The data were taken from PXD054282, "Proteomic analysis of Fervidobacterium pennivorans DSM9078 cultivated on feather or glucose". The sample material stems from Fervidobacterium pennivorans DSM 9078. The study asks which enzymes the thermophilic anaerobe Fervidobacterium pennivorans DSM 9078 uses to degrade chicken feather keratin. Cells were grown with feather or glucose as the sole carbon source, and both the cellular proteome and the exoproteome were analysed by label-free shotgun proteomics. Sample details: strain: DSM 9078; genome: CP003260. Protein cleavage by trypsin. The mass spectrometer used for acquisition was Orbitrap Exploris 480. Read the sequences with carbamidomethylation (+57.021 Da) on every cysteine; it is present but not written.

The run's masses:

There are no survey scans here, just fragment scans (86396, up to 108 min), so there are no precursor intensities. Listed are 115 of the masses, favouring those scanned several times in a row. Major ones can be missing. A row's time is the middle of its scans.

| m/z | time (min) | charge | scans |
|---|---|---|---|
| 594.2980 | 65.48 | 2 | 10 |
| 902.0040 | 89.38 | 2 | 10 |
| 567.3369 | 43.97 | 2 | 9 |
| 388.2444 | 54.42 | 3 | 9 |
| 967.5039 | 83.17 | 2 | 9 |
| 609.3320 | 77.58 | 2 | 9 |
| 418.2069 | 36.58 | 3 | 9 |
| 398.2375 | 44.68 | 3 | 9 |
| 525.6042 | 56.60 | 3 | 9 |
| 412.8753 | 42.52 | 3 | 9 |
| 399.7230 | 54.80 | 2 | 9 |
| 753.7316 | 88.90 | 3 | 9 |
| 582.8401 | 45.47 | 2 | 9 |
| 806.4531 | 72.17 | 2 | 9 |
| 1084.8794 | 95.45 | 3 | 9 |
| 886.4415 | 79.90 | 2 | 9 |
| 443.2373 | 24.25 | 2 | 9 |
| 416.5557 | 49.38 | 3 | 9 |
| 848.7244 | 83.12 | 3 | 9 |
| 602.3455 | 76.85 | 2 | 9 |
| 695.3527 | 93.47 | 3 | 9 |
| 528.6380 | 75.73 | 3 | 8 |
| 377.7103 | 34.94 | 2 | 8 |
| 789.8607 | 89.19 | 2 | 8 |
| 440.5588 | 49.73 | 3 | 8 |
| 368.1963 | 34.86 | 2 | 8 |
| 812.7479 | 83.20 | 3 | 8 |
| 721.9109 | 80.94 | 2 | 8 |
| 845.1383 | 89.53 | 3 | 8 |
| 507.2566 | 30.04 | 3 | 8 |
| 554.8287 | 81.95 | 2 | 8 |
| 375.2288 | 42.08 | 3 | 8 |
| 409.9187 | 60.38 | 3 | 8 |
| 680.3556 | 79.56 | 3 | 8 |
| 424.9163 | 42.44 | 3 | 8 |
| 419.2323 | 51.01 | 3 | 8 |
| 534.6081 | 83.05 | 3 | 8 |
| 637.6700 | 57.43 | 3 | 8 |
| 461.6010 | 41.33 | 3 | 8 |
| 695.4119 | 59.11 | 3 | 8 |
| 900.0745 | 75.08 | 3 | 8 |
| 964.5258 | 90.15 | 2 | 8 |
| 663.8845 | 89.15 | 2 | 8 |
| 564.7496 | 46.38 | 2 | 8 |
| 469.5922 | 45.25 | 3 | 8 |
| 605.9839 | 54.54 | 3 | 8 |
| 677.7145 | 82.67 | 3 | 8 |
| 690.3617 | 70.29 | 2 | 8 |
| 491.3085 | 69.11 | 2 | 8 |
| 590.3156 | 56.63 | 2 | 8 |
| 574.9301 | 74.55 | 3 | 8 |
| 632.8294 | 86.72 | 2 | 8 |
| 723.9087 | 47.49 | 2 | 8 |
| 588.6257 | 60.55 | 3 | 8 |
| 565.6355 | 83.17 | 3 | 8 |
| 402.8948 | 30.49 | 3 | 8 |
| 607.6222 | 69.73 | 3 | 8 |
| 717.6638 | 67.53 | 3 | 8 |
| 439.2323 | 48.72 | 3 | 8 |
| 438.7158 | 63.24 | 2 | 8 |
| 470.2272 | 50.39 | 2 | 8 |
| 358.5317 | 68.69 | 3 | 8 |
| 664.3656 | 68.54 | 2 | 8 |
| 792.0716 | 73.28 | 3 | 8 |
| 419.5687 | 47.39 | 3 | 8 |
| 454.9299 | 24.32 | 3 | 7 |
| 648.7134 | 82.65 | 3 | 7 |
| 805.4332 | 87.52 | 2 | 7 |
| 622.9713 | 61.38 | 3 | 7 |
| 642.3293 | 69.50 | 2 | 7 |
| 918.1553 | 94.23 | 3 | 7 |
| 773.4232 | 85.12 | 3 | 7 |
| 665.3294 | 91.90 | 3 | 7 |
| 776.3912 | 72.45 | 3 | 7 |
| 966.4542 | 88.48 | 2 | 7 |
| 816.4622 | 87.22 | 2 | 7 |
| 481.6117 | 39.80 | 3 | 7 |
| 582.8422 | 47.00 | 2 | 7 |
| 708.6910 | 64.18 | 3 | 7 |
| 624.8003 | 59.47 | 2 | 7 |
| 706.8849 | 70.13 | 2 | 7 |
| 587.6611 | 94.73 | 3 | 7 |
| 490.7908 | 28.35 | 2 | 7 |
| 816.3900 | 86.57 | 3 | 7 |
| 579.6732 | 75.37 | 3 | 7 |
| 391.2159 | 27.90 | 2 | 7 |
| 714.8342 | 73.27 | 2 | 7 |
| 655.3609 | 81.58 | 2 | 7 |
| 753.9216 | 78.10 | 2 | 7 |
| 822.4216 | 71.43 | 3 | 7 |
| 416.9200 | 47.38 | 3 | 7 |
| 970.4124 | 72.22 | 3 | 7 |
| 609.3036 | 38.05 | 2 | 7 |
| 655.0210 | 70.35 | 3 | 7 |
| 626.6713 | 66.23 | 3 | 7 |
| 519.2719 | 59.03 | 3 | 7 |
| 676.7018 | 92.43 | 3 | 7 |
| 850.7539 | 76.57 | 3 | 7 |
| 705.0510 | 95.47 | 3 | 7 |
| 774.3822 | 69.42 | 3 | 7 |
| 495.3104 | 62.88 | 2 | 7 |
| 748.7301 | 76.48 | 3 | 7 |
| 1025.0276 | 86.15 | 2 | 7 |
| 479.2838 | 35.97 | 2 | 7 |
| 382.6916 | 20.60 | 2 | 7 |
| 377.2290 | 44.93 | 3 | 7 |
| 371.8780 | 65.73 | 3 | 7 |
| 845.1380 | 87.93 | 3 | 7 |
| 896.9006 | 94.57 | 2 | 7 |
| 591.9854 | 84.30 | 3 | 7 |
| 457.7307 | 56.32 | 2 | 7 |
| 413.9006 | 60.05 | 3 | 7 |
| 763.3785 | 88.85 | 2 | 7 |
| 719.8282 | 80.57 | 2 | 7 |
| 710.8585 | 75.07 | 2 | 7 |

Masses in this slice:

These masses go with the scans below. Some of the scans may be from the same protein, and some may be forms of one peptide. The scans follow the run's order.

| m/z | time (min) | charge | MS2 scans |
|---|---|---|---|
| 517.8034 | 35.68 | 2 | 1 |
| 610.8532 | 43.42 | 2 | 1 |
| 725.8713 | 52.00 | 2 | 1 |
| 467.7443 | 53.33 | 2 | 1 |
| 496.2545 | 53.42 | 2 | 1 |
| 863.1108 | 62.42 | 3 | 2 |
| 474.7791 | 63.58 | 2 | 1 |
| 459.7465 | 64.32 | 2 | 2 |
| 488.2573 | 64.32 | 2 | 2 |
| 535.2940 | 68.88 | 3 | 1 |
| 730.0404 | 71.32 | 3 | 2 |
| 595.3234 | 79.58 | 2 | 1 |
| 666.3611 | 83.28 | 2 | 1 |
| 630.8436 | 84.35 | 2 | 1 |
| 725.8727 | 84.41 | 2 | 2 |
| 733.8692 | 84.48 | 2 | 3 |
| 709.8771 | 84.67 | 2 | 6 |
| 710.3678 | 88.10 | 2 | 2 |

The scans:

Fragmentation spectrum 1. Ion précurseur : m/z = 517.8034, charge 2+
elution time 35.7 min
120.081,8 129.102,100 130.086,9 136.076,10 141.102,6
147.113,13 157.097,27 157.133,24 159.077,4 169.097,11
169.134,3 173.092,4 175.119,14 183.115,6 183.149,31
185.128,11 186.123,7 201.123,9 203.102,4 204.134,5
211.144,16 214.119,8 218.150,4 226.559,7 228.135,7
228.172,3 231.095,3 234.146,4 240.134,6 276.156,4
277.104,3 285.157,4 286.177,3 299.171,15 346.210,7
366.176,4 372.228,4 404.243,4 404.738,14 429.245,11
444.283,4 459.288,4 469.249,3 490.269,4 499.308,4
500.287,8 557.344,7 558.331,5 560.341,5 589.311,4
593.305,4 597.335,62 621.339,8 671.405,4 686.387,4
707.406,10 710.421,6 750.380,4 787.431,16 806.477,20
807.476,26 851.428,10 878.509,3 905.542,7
Ranked matches:
* GVAPLPAGPAGK: 99%
Fragment assignments:
129.10 → a2
130.09 → y1-NH3
141.10 → int. AP-CO
147.11 → y1
157.10 → b2
169.10 → int. AP
183.15 → int. PL-CO
186.12 → y2-H2O
204.13 → y2
211.14 → int. PL
228.14 → b3
299.17 → y7++
372.23 → y4
404.24 → y9++
429.25 → y5
500.29 → y6
597.34 → y7
710.42 → y8
807.48 → y9
878.51 → y10

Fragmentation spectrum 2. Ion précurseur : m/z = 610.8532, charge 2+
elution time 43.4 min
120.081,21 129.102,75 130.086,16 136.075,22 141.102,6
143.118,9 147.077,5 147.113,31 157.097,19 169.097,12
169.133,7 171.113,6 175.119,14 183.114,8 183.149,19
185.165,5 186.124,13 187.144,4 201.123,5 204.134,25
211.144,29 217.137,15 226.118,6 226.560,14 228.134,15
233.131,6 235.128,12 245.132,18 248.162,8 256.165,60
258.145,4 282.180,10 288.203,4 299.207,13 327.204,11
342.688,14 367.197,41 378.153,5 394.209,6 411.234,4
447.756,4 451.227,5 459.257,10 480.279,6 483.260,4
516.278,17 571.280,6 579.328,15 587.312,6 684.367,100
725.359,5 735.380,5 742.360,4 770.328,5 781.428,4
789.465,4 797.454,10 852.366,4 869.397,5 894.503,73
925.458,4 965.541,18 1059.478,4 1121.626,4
Ranked matches:
* VGVAPLPAGPAGKS: 99%
Fragment assignments:
129.10 → a2
141.10 → int. AP-CO
143.12 → int. VA-CO
157.10 → b2
169.10 → int. AP
171.11 → int. VA
183.15 → int. PL-CO
186.12 → int. GK
211.14 → int. PL
226.12 → int. PAG
228.13 → int. GVA
256.17 → b3
282.18 → int. APL
299.21 → a4
327.20 → b4
342.69 → y8++
394.21 → int. PAGPA
447.76 → y10++
451.23 → int. PAGPAG
459.26 → y5
516.28 → y6
587.31 → y7
684.37 → y8
797.45 → y9
894.50 → y10
965.54 → y11
1121.63 → y13

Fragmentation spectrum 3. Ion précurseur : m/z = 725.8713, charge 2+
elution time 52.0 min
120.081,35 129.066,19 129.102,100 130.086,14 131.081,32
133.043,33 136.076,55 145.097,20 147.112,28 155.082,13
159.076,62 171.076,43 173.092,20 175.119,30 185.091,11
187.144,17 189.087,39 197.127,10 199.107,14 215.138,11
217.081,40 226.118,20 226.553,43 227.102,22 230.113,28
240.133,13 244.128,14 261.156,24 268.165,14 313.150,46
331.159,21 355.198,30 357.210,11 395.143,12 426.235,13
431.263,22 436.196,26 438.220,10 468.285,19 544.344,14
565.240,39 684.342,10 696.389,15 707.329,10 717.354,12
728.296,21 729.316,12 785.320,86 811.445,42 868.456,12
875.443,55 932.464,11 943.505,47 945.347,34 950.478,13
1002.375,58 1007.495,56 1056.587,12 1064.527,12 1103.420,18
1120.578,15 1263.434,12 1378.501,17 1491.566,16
Ranked matches:
* SAATLGGW[Oxidation]M[Oxidation]LGINK: 75%
Fragment assignments:
129.10 → y1-H2O
130.09 → y1-NH3
131.08 → a2
147.11 → y1
159.08 → b2
230.11 → b3
244.13 → y2-NH3
261.16 → y2
313.15 → b4-H2O
331.16 → b4
357.21 → y3-NH3
426.24 → b5-H2O
431.26 → y4
544.34 → y5
717.35 → p-NH3++
950.48 → y8
1007.50 → y9
1056.59 → y10-CH4SO
1120.58 → y10

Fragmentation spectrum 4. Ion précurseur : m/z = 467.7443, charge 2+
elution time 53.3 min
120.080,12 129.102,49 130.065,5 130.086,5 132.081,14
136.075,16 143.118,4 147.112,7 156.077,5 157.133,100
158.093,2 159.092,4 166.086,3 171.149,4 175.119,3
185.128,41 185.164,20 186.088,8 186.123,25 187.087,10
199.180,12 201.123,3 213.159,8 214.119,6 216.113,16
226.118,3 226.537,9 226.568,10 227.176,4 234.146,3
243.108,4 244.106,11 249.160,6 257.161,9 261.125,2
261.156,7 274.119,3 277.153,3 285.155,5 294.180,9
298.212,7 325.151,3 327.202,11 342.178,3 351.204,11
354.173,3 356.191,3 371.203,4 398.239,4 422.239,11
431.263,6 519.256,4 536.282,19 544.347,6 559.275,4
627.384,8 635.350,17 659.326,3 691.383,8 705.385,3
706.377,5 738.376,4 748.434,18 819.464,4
Ranked matches:
* GWM[Oxidation]LGINK: 85%
Fragment assignments:
129.10 → y1-H2O
130.09 → y1-NH3
147.11 → y1
159.09 → immonium W
216.11 → a2
244.11 → b2
261.16 → y2
431.26 → y4
544.35 → y5
627.38 → y6-CH4SO
691.38 → y6

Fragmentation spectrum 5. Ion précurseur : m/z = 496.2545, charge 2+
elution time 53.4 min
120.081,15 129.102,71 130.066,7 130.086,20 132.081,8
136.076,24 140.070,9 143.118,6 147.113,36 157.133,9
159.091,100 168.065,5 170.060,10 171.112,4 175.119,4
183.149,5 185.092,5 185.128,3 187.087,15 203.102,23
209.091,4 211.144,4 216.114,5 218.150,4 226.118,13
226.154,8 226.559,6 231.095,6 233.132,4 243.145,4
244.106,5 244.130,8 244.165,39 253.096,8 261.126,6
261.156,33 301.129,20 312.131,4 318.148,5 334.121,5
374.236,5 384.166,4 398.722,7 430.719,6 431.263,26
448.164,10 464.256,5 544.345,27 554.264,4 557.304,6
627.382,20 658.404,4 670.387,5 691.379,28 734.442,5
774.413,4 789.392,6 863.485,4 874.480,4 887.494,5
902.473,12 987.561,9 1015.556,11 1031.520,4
Compared with scan 4, the neutral mass is about 57.02 Da heavier. Recurring here: that scan's y1, y2, y4, y5 and y6. Moved by the same mass: scan 4's b2 to 301.13 (b3 here).
Ranked matches:
* GGWM[Oxidation]LGINK: 99%
Fragment assignments:
129.10 → y1-H2O
130.09 → y1-NH3
143.12 → int. LG-CO
147.11 → y1
159.09 → immonium W
171.11 → int. LG
216.11 → int. GW-CO
233.13 → int. M[Oxidation]L-CO
243.15 → y2-H2O
244.11 → int. GW
244.13 → y2-NH3
261.13 → int. M[Oxidation]L
261.16 → y2
301.13 → b3
318.15 → int. M[Oxidation]LG
334.12 → int. WM[Oxidation]
374.24 → y3
384.17 → b4-CH4SO
430.72 → y7-NH3++
431.26 → y4
448.16 → b4
464.26 → p-CH4SO++
544.35 → y5
627.38 → y6-CH4SO
691.38 → y6

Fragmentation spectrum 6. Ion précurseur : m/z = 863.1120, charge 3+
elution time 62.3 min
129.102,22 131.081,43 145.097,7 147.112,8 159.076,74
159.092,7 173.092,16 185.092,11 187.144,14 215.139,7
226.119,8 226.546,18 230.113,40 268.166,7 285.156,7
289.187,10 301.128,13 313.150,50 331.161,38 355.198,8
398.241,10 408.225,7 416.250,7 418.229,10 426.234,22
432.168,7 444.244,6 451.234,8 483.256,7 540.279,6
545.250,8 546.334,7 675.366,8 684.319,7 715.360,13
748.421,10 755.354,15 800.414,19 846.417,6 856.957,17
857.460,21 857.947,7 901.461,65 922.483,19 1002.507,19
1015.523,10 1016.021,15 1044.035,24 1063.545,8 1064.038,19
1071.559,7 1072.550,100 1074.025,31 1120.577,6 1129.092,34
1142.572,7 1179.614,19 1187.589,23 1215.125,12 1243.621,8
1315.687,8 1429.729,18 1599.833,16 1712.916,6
Ranked matches:
* SAATLGGWMLGINKNATPEEKEAAK: 99%
Fragment assignments:
129.10 → y1-H2O
131.08 → a2
145.10 → y3++
147.11 → y1
159.08 → b2
159.09 → immonium W
173.09 → int. AT
187.14 → int. TL-CO
215.14 → int. TL
230.11 → b3
285.16 → int. GIN
289.19 → y3
301.13 → int. GGW
313.15 → b4-H2O
331.16 → b4
398.24 → int. LGIN
416.25 → a5
418.23 → y4
426.23 → b5-H2O
432.17 → int. GGWM
444.24 → b5
451.23 → y8++
483.26 → b6-H2O
540.28 → b7-H2O
675.37 → y6
684.32 → int. PEEKEA
715.36 → y13++
800.41 → y15++
856.96 → y16++
857.46 → y16++ 13C
901.46 → y8
922.48 → y17++
1002.51 → y9
1015.52 → y18++
1016.02 → y18++ 13C
1044.04 → y19++
1063.55 → y20-H2O++
1064.04 → y20-NH3++
1072.55 → y20++
1120.58 → y21-NH3++
1129.09 → y21++
1179.61 → y22++
1187.59 → y11
1215.13 → y23++
1315.69 → y12
1429.73 → y13
1599.83 → y15
1712.92 → y16

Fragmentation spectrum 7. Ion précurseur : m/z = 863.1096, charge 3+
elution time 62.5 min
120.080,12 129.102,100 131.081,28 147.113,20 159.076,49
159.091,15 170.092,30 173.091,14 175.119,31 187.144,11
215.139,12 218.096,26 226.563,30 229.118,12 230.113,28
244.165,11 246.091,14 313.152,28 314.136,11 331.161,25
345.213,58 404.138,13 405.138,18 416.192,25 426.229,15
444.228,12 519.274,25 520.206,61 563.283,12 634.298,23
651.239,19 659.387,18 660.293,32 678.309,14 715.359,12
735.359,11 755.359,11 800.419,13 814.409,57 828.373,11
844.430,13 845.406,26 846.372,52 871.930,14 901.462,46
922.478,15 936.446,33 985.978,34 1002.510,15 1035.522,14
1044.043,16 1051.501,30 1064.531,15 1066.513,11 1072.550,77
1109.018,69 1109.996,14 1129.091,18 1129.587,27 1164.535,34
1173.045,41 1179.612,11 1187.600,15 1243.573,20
The same precursor as scan 6 and at about the same time. The peaks in common include scan 6's y11, y13++, y15++, y17++, y19++, y20++, y21++ and y22++.
Ranked matches:
* SAATLGGWMLGINKNATPEEKEAAK: 99%
Fragment assignments:
129.10 → y1-H2O
131.08 → a2
147.11 → y1
159.08 → b2
159.09 → immonium W
230.11 → b3
313.15 → b4-H2O
331.16 → b4
426.23 → b5-H2O
715.36 → y13++
800.42 → y15++
901.46 → y8
922.48 → y17++
1002.51 → y9
1035.52 → y19-NH3++
1044.04 → y19++
1072.55 → y20++
1129.09 → y21++
1129.59 → y21++ 13C
1179.61 → y22++
1187.60 → y11

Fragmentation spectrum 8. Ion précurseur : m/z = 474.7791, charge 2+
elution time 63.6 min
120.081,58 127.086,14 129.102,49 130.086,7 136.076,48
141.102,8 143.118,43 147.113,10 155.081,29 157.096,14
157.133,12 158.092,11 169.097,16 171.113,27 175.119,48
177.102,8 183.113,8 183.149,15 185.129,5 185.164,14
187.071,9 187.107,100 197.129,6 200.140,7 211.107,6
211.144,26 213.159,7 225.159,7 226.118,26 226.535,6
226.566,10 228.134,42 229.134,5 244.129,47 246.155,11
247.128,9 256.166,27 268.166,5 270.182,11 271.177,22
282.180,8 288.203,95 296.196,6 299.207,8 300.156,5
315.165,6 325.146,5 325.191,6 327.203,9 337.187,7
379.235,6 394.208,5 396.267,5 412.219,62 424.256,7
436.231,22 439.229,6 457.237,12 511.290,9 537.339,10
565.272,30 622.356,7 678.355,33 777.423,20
Relative to scan 2, this peptide measures about 272.15 Da lighter. Shared peaks include scan 2's b2, b3 and b4. Moved by the same mass: scan 2's y5 to 187.11 (y2 here), y6 to 244.13 (y3 here), y7 to 315.17 (y4 here), y8 to 412.22 (y5 here), y10 to 622.36 (y7 here).
Ranked matches:
* VGVAPLPAGPA: 99%
Fragment assignments:
129.10 → a2
157.10 → b2
169.10 → y2-H2O
187.11 → y2
226.12 → y3-H2O
228.13 → int. GVA
244.13 → y3
256.17 → b3
268.17 → int. VAP
282.18 → int. APL
299.21 → a4
315.17 → y4
327.20 → b4
379.24 → int. APLP
412.22 → y5
424.26 → b5
537.34 → b6
622.36 → y7

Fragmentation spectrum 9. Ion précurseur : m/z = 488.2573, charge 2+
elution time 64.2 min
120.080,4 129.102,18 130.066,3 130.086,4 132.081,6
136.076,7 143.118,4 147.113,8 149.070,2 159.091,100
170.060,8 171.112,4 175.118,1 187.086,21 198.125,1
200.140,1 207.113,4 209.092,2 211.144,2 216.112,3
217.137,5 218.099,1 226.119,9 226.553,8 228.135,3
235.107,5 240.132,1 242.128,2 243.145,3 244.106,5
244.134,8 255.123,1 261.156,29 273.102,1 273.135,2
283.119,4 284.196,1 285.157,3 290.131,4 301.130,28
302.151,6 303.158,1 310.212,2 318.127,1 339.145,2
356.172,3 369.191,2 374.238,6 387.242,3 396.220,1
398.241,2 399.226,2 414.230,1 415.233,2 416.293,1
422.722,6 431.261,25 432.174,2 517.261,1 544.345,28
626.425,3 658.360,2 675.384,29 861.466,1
Against scan 5, this peptide measures about 15.99 Da lighter. Recurring here: that scan's b3, y1, y2, y3, y4 and y5. Moved by the same mass: scan 5's b4 to 432.17, y6 to 675.38.
Ranked matches:
* GGWMLGINK: 99%
Fragment assignments:
129.10 → y1-H2O
130.09 → y1-NH3
143.12 → int. LG-CO
147.11 → y1
159.09 → immonium W
171.11 → int. LG
200.14 → int. IN-CO
216.11 → int. GW-CO
228.14 → int. IN
243.15 → y2-H2O
244.11 → int. GW
261.16 → y2
273.14 → a3
283.12 → b3-H2O
284.20 → int. LGI
285.16 → int. GIN
290.13 → int. WM-CO
301.13 → b3
302.15 → int. MLG
318.13 → int. WM
374.24 → y3
398.24 → int. LGIN
414.23 → y4-NH3
422.72 → y7-NH3++
431.26 → y4
432.17 → b4
544.35 → y5
658.36 → y6-NH3
675.38 → y6
861.47 → y7

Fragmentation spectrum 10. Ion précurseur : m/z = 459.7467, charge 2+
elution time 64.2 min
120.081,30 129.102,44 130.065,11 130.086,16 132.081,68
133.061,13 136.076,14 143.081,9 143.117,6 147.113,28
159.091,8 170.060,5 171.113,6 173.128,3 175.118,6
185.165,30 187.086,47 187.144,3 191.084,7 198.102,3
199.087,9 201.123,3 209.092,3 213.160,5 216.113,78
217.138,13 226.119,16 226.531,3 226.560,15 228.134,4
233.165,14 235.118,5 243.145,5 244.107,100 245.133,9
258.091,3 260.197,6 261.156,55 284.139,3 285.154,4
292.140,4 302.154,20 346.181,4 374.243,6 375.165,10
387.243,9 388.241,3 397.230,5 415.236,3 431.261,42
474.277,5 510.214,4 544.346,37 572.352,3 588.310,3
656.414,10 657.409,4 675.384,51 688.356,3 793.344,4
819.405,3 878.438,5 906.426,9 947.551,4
Against scan 4, this peptide measures about 16.00 Da lighter. Recurring here: scan 4's b2, y1, y2, y4 and y5. Shifted by that mass: that scan's y6 to 675.38.
Ranked matches:
* GWMLGINK: 99%
Fragment assignments:
129.10 → y1-H2O
130.09 → y1-NH3
143.12 → int. LG-CO
147.11 → y1
159.09 → immonium W
171.11 → int. LG
216.11 → a2
217.14 → int. ML-CO
228.13 → int. IN
243.15 → y2-H2O
244.11 → b2
245.13 → int. ML
261.16 → y2
285.15 → int. GIN
302.15 → int. MLG
374.24 → y3
415.24 → int. MLGI
431.26 → y4
544.35 → y5
675.38 → y6

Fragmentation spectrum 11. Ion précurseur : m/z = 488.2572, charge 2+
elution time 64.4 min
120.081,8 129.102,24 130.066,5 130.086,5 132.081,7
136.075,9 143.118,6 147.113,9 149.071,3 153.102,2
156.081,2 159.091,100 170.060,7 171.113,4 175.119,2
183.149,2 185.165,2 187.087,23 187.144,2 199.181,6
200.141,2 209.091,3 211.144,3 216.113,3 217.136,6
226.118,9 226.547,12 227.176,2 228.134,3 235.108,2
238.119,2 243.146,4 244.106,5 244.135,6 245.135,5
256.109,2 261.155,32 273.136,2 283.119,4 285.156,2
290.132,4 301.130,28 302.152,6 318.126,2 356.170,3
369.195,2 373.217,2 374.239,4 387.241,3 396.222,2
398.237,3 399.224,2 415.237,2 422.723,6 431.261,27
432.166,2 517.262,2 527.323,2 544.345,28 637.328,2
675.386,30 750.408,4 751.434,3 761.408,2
The same precursor as scan 9 and at about the same time. Shared peaks include that scan's b3, b4, y1, y2, y3, y4, y5 and y6.
Ranked matches:
* GGWMLGINK: 99%
Fragment assignments:
129.10 → y1-H2O
130.09 → y1-NH3
143.12 → int. LG-CO
147.11 → y1
159.09 → immonium W
171.11 → int. LG
200.14 → int. IN-CO
216.11 → int. GW-CO
228.13 → int. IN
243.15 → y2-H2O
244.11 → int. GW
261.16 → y2
273.14 → a3
283.12 → b3-H2O
285.16 → int. GIN
290.13 → int. WM-CO
301.13 → b3
302.15 → int. MLG
318.13 → int. WM
374.24 → y3
398.24 → int. LGIN
415.24 → int. MLGI
422.72 → y7-NH3++
431.26 → y4
432.17 → b4
527.32 → y5-NH3
544.35 → y5
675.39 → y6

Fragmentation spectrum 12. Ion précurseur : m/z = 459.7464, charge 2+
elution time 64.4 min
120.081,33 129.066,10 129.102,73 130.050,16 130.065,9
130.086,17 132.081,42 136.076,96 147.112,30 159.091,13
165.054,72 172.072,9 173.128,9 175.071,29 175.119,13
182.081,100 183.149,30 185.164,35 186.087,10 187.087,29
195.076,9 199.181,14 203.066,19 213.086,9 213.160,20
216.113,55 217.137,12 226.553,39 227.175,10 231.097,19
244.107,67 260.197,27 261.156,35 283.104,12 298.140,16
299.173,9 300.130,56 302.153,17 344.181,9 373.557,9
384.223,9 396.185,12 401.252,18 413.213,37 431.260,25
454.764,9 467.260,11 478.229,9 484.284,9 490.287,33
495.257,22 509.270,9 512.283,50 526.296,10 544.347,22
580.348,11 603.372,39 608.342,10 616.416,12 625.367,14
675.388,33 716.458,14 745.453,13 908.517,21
Same precursor as scan 10 and at about the same time. Recurring here: scan 10's b2, y1, y2, y4, y5 and y6.
Ranked matches:
* GWMLGINK: 99%
Fragment assignments:
129.10 → y1-H2O
130.09 → y1-NH3
147.11 → y1
159.09 → immonium W
216.11 → a2
244.11 → b2
261.16 → y2
431.26 → y4
544.35 → y5
675.39 → y6

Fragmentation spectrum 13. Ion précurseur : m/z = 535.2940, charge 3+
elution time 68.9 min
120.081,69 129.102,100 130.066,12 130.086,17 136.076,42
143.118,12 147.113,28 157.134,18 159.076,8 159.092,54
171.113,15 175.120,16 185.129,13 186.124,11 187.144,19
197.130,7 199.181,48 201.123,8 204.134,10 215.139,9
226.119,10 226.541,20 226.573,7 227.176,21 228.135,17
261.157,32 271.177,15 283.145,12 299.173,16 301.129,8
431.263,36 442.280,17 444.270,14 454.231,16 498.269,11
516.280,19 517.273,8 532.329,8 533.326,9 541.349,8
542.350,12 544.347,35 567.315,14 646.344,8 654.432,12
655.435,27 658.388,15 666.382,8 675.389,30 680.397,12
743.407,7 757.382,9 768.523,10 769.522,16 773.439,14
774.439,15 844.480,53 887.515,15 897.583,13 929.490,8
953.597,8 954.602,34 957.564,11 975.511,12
Relative to scan 9, the neutral mass is about 628.36 Da heavier. Shared peaks include that scan's y1, y2, y4, y5 and y6. Shifted by that mass: scan 9's b3 to 929.49 (b10 here).
Ranked matches:
* GKSAATLGGWMLGINK: 99%
Fragment assignments:
129.10 → y1-H2O
130.09 → y1-NH3
147.11 → y1
159.09 → immonium W
186.12 → b2
228.14 → int. LGG
261.16 → y2
301.13 → int. GGW
431.26 → y4
498.27 → b6-H2O
516.28 → b6
544.35 → y5
675.39 → y6
743.41 → b9
929.49 → b10
975.51 → y9

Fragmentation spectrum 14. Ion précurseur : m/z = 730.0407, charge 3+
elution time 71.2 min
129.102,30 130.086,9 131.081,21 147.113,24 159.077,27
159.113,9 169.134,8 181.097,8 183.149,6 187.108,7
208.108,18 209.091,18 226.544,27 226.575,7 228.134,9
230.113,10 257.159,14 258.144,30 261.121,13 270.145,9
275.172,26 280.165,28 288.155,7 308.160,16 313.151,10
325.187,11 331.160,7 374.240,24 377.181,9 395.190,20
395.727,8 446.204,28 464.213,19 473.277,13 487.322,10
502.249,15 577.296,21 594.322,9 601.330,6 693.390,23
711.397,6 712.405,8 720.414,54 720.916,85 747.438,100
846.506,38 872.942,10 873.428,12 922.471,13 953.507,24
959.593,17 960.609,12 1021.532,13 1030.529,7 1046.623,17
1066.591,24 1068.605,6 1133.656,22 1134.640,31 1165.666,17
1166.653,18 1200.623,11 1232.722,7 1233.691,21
Relative to scan 7, this peptide measures about 399.21 Da lighter. Shared peaks include that scan's b2, b3, b4 and y1. Shifted by that mass, divided by the ion's charge: scan 7's y8 to 502.25 (y4 here), y20++ to 872.94 (y16++ here).
Ranked matches:
* SAATLGGWMLGINKNATPEEK: 90%
Fragment assignments:
129.10 → y1-H2O
130.09 → y1-NH3
131.08 → a2
147.11 → y1
159.08 → b2
230.11 → b3
258.14 → y2-H2O
313.15 → b4-H2O
331.16 → b4
502.25 → y4
872.94 → y16++
1030.53 → y9
1200.62 → y11
Likely interfering peptide: QPVSSIVPYIVQK (2+), giving y2 275.17, b3 325.19, y3 374.24, y4 487.32, y6 747.44, y7 846.51, y8 959.59, y9 1046.62, y10 1133.66, y11 1232.72

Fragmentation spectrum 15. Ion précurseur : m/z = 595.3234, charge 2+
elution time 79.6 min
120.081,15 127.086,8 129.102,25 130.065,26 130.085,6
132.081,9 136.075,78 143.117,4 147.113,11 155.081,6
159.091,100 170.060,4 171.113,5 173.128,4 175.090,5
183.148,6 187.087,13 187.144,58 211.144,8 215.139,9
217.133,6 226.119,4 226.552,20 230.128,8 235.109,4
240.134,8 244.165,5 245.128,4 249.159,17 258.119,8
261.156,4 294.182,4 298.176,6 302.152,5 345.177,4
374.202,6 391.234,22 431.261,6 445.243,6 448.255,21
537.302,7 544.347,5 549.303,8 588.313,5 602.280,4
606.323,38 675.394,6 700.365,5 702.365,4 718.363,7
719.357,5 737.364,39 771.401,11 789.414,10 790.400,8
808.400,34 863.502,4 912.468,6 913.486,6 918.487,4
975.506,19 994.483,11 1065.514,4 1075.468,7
Compared with scan 9, the neutral mass is about 214.13 Da heavier. Recurring here: that scan's y1, y2, y4 and y5.
Ranked matches:
* TLGGWMLGINK: 95%
Fragment assignments:
129.10 → y1-H2O
130.09 → y1-NH3
147.11 → y1
159.09 → immonium W
187.14 → a2
215.14 → b2
244.17 → a3
261.16 → y2
302.15 → int. MLG
431.26 → y4
544.35 → y5
918.49 → y8
975.51 → y9

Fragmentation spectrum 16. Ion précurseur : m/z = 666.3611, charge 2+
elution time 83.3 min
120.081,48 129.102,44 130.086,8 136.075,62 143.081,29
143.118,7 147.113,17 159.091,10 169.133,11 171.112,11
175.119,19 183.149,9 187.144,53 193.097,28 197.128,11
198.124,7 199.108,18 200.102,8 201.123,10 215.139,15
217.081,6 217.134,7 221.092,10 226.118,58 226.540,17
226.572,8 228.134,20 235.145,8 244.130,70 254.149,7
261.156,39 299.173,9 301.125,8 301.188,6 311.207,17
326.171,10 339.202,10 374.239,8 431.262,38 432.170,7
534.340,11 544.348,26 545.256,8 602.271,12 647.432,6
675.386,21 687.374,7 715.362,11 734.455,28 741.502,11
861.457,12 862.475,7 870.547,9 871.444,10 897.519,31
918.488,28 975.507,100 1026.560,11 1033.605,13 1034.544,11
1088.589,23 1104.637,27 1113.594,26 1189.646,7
Compared with scan 15, the neutral mass is about 142.08 Da heavier. The peaks in common include that scan's y1, y2, y4, y5, y8 and y9.
Ranked matches:
* AATLGGWMLGINK: 99%
Fragment assignments:
129.10 → y1-H2O
130.09 → y1-NH3
143.08 → b2
143.12 → int. LG-CO
147.11 → y1
159.09 → immonium W
171.11 → int. LG
187.14 → int. TL-CO
197.13 → int. TL-H2O
215.14 → int. TL
226.12 → b3-H2O
228.13 → int. IN
244.13 → b3
261.16 → y2
339.20 → b4-H2O
374.24 → y3
431.26 → y4
432.17 → int. GGWM
544.35 → y5
675.39 → y6
861.46 → y7
918.49 → y8
975.51 → y9
1088.59 → y10
1189.65 → y11

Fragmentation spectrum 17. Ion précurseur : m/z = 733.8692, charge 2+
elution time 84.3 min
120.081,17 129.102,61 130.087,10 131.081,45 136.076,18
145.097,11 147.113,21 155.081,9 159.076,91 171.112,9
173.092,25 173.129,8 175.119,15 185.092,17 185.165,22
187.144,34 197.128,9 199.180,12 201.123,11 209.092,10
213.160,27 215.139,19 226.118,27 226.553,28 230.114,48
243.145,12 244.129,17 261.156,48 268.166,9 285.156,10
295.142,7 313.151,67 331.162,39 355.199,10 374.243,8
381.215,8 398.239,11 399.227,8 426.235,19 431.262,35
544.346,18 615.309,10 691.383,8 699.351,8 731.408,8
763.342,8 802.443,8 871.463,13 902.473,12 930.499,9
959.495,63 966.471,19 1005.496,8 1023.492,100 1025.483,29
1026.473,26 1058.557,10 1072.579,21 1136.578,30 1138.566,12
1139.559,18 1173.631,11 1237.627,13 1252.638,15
Relative to scan 5, the neutral mass is about 475.23 Da heavier. Recurring here: scan 5's y1, y2, y3, y4, y5 and y6.
Ranked matches:
* SAATLGGW[Dioxidation]M[Oxidation]LGINK: 90%
Fragment assignments:
129.10 → y1-H2O
130.09 → y1-NH3
131.08 → a2
145.10 → int. AT-CO
147.11 → y1
155.08 → int. AT-H2O
159.08 → b2
171.11 → int. LG
173.09 → int. AT
187.14 → int. TL-CO
197.13 → int. TL-H2O
215.14 → int. TL
230.11 → b3
243.15 → y2-H2O
244.13 → y2-NH3
261.16 → y2
285.16 → int. GIN
313.15 → b4-H2O
331.16 → b4
374.24 → y3
398.24 → int. LGIN
426.24 → b5-H2O
431.26 → y4
544.35 → y5
691.38 → y6
902.47 → y8-CH4SO
959.50 → y9-CH4SO
966.47 → y8
1023.49 → y9
1072.58 → y10-CH4SO
1136.58 → y10
1173.63 → y11-CH4SO
1237.63 → y11

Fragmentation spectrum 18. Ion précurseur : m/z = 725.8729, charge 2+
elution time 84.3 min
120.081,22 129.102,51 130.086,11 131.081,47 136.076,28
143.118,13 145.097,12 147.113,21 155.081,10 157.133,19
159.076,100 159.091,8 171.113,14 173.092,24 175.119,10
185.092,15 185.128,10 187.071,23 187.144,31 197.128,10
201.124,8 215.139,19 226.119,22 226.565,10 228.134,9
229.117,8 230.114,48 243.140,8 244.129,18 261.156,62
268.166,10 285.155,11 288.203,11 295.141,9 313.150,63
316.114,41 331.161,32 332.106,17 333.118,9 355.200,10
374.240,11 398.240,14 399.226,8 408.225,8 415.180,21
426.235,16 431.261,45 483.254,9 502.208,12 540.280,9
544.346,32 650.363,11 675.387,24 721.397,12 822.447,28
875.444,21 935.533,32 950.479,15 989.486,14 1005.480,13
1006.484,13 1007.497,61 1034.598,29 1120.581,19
Relative to scan 17, the neutral mass is about 15.99 Da lighter. The peaks in common include scan 17's b2, b3, b4, y1, y2, y3, y4 and y5. Shifted by that mass: scan 17's y6 to 675.39, y8 to 950.48, y9 to 1007.50, y10 to 1120.58.
Ranked matches:
* SAATLGGW[Dioxidation]MLGINK: 90%
Fragment assignments:
129.10 → y1-H2O
130.09 → y1-NH3
131.08 → a2
143.12 → int. LG-CO
145.10 → int. AT-CO
147.11 → y1
155.08 → int. AT-H2O
159.08 → b2
159.09 → immonium W
171.11 → int. LG
173.09 → int. AT
187.14 → int. TL-CO
197.13 → int. TL-H2O
215.14 → int. TL
228.13 → int. IN
230.11 → b3
244.13 → y2-NH3
261.16 → y2
285.16 → int. GIN
313.15 → b4-H2O
331.16 → b4
333.12 → int. GGW[Dioxidation]
374.24 → y3
398.24 → int. LGIN
426.24 → b5-H2O
431.26 → y4
483.25 → b6-H2O
540.28 → b7-H2O
544.35 → y5
675.39 → y6
950.48 → y8
1007.50 → y9
1120.58 → y10

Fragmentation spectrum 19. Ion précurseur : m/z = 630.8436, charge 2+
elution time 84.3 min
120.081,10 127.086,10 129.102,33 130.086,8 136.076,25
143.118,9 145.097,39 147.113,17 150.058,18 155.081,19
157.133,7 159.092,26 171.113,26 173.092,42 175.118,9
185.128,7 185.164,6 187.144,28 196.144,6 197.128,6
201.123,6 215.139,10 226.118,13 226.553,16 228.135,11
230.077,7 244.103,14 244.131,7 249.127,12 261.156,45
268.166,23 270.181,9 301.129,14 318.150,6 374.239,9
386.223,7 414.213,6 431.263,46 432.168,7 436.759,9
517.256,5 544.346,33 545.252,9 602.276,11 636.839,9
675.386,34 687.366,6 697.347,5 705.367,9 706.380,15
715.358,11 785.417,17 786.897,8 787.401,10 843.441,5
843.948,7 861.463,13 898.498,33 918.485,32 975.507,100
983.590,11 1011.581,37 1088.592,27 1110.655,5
Compared with scan 16, the neutral mass is about 71.03 Da lighter. The peaks in common include that scan's y3, y4, y5, y6, y7, y8, y9 and y10. Shifted by that mass: that scan's b3 to 173.09 (b2 here).
Ranked matches:
* ATLGGWMLGINK: 99%
Fragment assignments:
129.10 → y1-H2O
130.09 → y1-NH3
143.12 → int. LG-CO
145.10 → a2
147.11 → y1
155.08 → b2-H2O
159.09 → immonium W
171.11 → int. LG
173.09 → b2
187.14 → int. TL-CO
197.13 → int. TL-H2O
215.14 → int. TL
228.14 → int. IN
244.13 → y2-NH3
261.16 → y2
268.17 → b3-H2O
301.13 → int. GGW
374.24 → y3
414.21 → int. LGGW
431.26 → y4
432.17 → int. GGWM
544.35 → y5
675.39 → y6
861.46 → y7
918.49 → y8
975.51 → y9
1088.59 → y10

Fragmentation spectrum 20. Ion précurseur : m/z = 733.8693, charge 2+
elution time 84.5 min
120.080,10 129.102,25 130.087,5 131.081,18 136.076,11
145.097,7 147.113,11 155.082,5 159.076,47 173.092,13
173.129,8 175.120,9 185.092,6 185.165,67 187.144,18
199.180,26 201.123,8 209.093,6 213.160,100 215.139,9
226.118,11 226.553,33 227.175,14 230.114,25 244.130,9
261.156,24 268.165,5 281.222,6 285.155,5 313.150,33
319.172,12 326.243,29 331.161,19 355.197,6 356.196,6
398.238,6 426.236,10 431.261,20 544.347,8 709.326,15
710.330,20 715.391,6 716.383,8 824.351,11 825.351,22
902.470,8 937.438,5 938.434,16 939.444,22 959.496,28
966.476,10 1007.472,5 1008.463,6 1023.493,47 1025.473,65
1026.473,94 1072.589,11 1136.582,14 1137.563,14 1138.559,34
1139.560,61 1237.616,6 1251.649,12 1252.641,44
Same precursor as scan 17 and at about the same time. The peaks in common include scan 17's y1, y2, y4, y5, y8, y9, y10 and y11.
Ranked matches:
* SAATLGGW[Dioxidation]M[Oxidation]LGINK: 90%
Fragment assignments:
129.10 → y1-H2O
130.09 → y1-NH3
131.08 → a2
147.11 → y1
159.08 → b2
230.11 → b3
244.13 → y2-NH3
261.16 → y2
285.16 → int. GIN
313.15 → b4-H2O
331.16 → b4
398.24 → int. LGIN
426.24 → b5-H2O
431.26 → y4
544.35 → y5
902.47 → y8-CH4SO
959.50 → y9-CH4SO
966.48 → y8
1023.49 → y9
1136.58 → y10
1237.62 → y11

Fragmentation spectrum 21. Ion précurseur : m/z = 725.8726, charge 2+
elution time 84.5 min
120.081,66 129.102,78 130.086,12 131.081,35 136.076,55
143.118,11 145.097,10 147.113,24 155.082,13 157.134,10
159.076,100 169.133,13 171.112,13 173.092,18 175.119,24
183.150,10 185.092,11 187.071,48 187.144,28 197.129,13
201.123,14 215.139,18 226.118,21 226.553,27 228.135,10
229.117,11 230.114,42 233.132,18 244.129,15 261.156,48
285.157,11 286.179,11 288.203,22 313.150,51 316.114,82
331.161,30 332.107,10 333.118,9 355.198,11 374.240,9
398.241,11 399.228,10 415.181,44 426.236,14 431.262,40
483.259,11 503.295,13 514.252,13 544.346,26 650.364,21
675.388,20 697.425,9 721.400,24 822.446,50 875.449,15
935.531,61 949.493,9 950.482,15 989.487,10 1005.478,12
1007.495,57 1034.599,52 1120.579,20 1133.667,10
Same precursor as scan 18 and at about the same time. Recurring here: that scan's y2, y3, y4, y5, y6, y8, y9 and y10.
Ranked matches:
* SAATLGGW[Dioxidation]MLGINK: 85%
Fragment assignments:
129.10 → y1-H2O
130.09 → y1-NH3
131.08 → a2
147.11 → y1
159.08 → b2
228.14 → int. LGG
230.11 → b3
244.13 → y2-NH3
261.16 → y2
285.16 → int. GIN
286.18 → int. ATL
313.15 → b4-H2O
331.16 → b4
333.12 → int. GGW[Dioxidation]
374.24 → y3
398.24 → int. LGIN
426.24 → b5-H2O
431.26 → y4
483.26 → b6-H2O
544.35 → y5
675.39 → y6
950.48 → y8
1007.50 → y9
1120.58 → y10

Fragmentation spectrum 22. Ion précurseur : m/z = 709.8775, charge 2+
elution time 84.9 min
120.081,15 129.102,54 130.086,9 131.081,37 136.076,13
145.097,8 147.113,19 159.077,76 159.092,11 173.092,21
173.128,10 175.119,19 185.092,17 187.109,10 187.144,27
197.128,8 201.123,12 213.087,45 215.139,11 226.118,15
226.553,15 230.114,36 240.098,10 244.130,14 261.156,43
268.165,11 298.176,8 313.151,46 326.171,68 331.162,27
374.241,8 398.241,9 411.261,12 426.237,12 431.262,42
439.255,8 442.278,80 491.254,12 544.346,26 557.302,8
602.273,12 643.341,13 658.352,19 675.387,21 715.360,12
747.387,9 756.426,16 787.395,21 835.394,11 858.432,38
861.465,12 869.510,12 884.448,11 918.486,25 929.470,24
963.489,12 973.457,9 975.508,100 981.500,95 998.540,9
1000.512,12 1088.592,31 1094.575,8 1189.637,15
Relative to scan 21, the neutral mass is about 31.99 Da lighter. The peaks in common include that scan's b3, b4, y1, y2, y3, y4, y5 and y6. Moved by the same mass: that scan's y8 to 918.49, y9 to 975.51, y10 to 1088.59.
Ranked matches:
* SAATLGGWMLGINK: 99%
Fragment assignments:
129.10 → y1-H2O
130.09 → y1-NH3
131.08 → a2
145.10 → int. AT-CO
147.11 → y1
159.08 → b2
159.09 → immonium W
173.09 → int. AT
187.14 → int. TL-CO
197.13 → int. TL-H2O
215.14 → int. TL
230.11 → b3
244.13 → y2-NH3
261.16 → y2
313.15 → b4-H2O
331.16 → b4
374.24 → y3
398.24 → int. LGIN
426.24 → b5-H2O
431.26 → y4
544.35 → y5
675.39 → y6
861.47 → y7
918.49 → y8
975.51 → y9
1088.59 → y10
1189.64 → y11

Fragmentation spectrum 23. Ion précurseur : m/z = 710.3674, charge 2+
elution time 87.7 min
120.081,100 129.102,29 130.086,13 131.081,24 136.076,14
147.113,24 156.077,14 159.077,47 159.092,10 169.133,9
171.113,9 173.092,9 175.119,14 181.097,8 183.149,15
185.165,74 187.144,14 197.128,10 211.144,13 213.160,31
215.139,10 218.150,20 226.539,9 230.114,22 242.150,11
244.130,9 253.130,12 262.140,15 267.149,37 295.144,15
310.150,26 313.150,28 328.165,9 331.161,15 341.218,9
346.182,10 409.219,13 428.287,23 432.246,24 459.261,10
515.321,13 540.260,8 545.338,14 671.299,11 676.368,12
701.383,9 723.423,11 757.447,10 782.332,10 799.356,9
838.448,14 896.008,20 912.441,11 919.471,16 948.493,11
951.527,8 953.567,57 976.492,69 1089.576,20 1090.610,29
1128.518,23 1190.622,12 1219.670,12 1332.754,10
Against scan 22, the neutral mass is about 0.98 Da heavier. The peaks in common include scan 22's b2, b3, b4 and y1. Shifted by that mass: scan 22's y2 to 262.14, y4 to 432.25, y6 to 676.37, y8 to 919.47, y9 to 976.49.
Ranked matches:
* SAATLGGWMLGIN[Deamidated]K: 99%
Fragment assignments:
129.10 → y1-H2O
130.09 → y1-NH3
131.08 → a2
147.11 → y1
159.08 → b2
159.09 → immonium W
230.11 → b3
244.13 → y2-H2O
262.14 → y2
313.15 → b4-H2O
331.16 → b4
432.25 → y4
676.37 → y6
919.47 → y8
976.49 → y9
1089.58 → y10
1190.62 → y11

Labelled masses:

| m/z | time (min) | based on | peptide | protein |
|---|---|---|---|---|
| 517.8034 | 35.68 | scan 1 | GVAPLPAGPAGK | Carbohydrate ABC transporter substrate-binding protein, CUT1 family (H9UAU9) |
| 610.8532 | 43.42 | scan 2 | VGVAPLPAGPAGKS | Carbohydrate ABC transporter substrate-binding protein, CUT1 family (H9UAU9) |
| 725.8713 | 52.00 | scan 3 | SAATLGGW[Oxidation]M[Oxidation]LGINK (uncertain) | Carbohydrate ABC transporter substrate-binding protein, CUT1 family (H9UAU9), if the peptide is right |
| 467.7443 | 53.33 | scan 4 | GWM[Oxidation]LGINK | Carbohydrate ABC transporter substrate-binding protein, CUT1 family (H9UAU9) |
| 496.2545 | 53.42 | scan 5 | GGWM[Oxidation]LGINK | Carbohydrate ABC transporter substrate-binding protein, CUT1 family (H9UAU9) |
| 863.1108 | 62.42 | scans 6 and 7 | SAATLGGWMLGINKNATPEEKEAAK | Carbohydrate ABC transporter substrate-binding protein, CUT1 family (H9UAU9) |
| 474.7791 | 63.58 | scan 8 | VGVAPLPAGPA | Carbohydrate ABC transporter substrate-binding protein, CUT1 family (H9UAU9) |
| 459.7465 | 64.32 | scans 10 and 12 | GWMLGINK | Carbohydrate ABC transporter substrate-binding protein, CUT1 family (H9UAU9) |
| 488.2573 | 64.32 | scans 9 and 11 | GGWMLGINK | Carbohydrate ABC transporter substrate-binding protein, CUT1 family (H9UAU9) |
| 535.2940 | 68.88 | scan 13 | GKSAATLGGWMLGINK | Carbohydrate ABC transporter substrate-binding protein, CUT1 family (H9UAU9) |
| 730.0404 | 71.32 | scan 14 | SAATLGGWMLGINKNATPEEK | Carbohydrate ABC transporter substrate-binding protein, CUT1 family (H9UAU9) |
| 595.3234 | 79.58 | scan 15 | TLGGWMLGINK | Carbohydrate ABC transporter substrate-binding protein, CUT1 family (H9UAU9) |
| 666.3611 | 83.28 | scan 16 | AATLGGWMLGINK | Carbohydrate ABC transporter substrate-binding protein, CUT1 family (H9UAU9) |
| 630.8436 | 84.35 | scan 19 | ATLGGWMLGINK | Carbohydrate ABC transporter substrate-binding protein, CUT1 family (H9UAU9) |
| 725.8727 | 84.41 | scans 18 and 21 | SAATLGGW[Dioxidation]MLGINK | Carbohydrate ABC transporter substrate-binding protein, CUT1 family (H9UAU9) |
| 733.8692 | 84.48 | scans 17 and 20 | SAATLGGW[Dioxidation]M[Oxidation]LGINK | Carbohydrate ABC transporter substrate-binding protein, CUT1 family (H9UAU9) |
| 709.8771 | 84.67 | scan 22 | SAATLGGWMLGINK | Carbohydrate ABC transporter substrate-binding protein, CUT1 family (H9UAU9) |
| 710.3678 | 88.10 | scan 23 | SAATLGGWMLGIN[Deamidated]K | Carbohydrate ABC transporter substrate-binding protein, CUT1 family (H9UAU9) |

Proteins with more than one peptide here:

- Scans 1, 2, 4, 5, 6, 7, 8, 9, 10, 11, 12, 13, 14, 15, 16, 17, 18, 19, 20, 21, 22 and 23: 12 peptides of Carbohydrate ABC transporter substrate-binding protein, CUT1 family (Ferpe_0504, H9UAU9). These scans cover residues 281-318 of its 416 residues. Scan 3 may belong here too.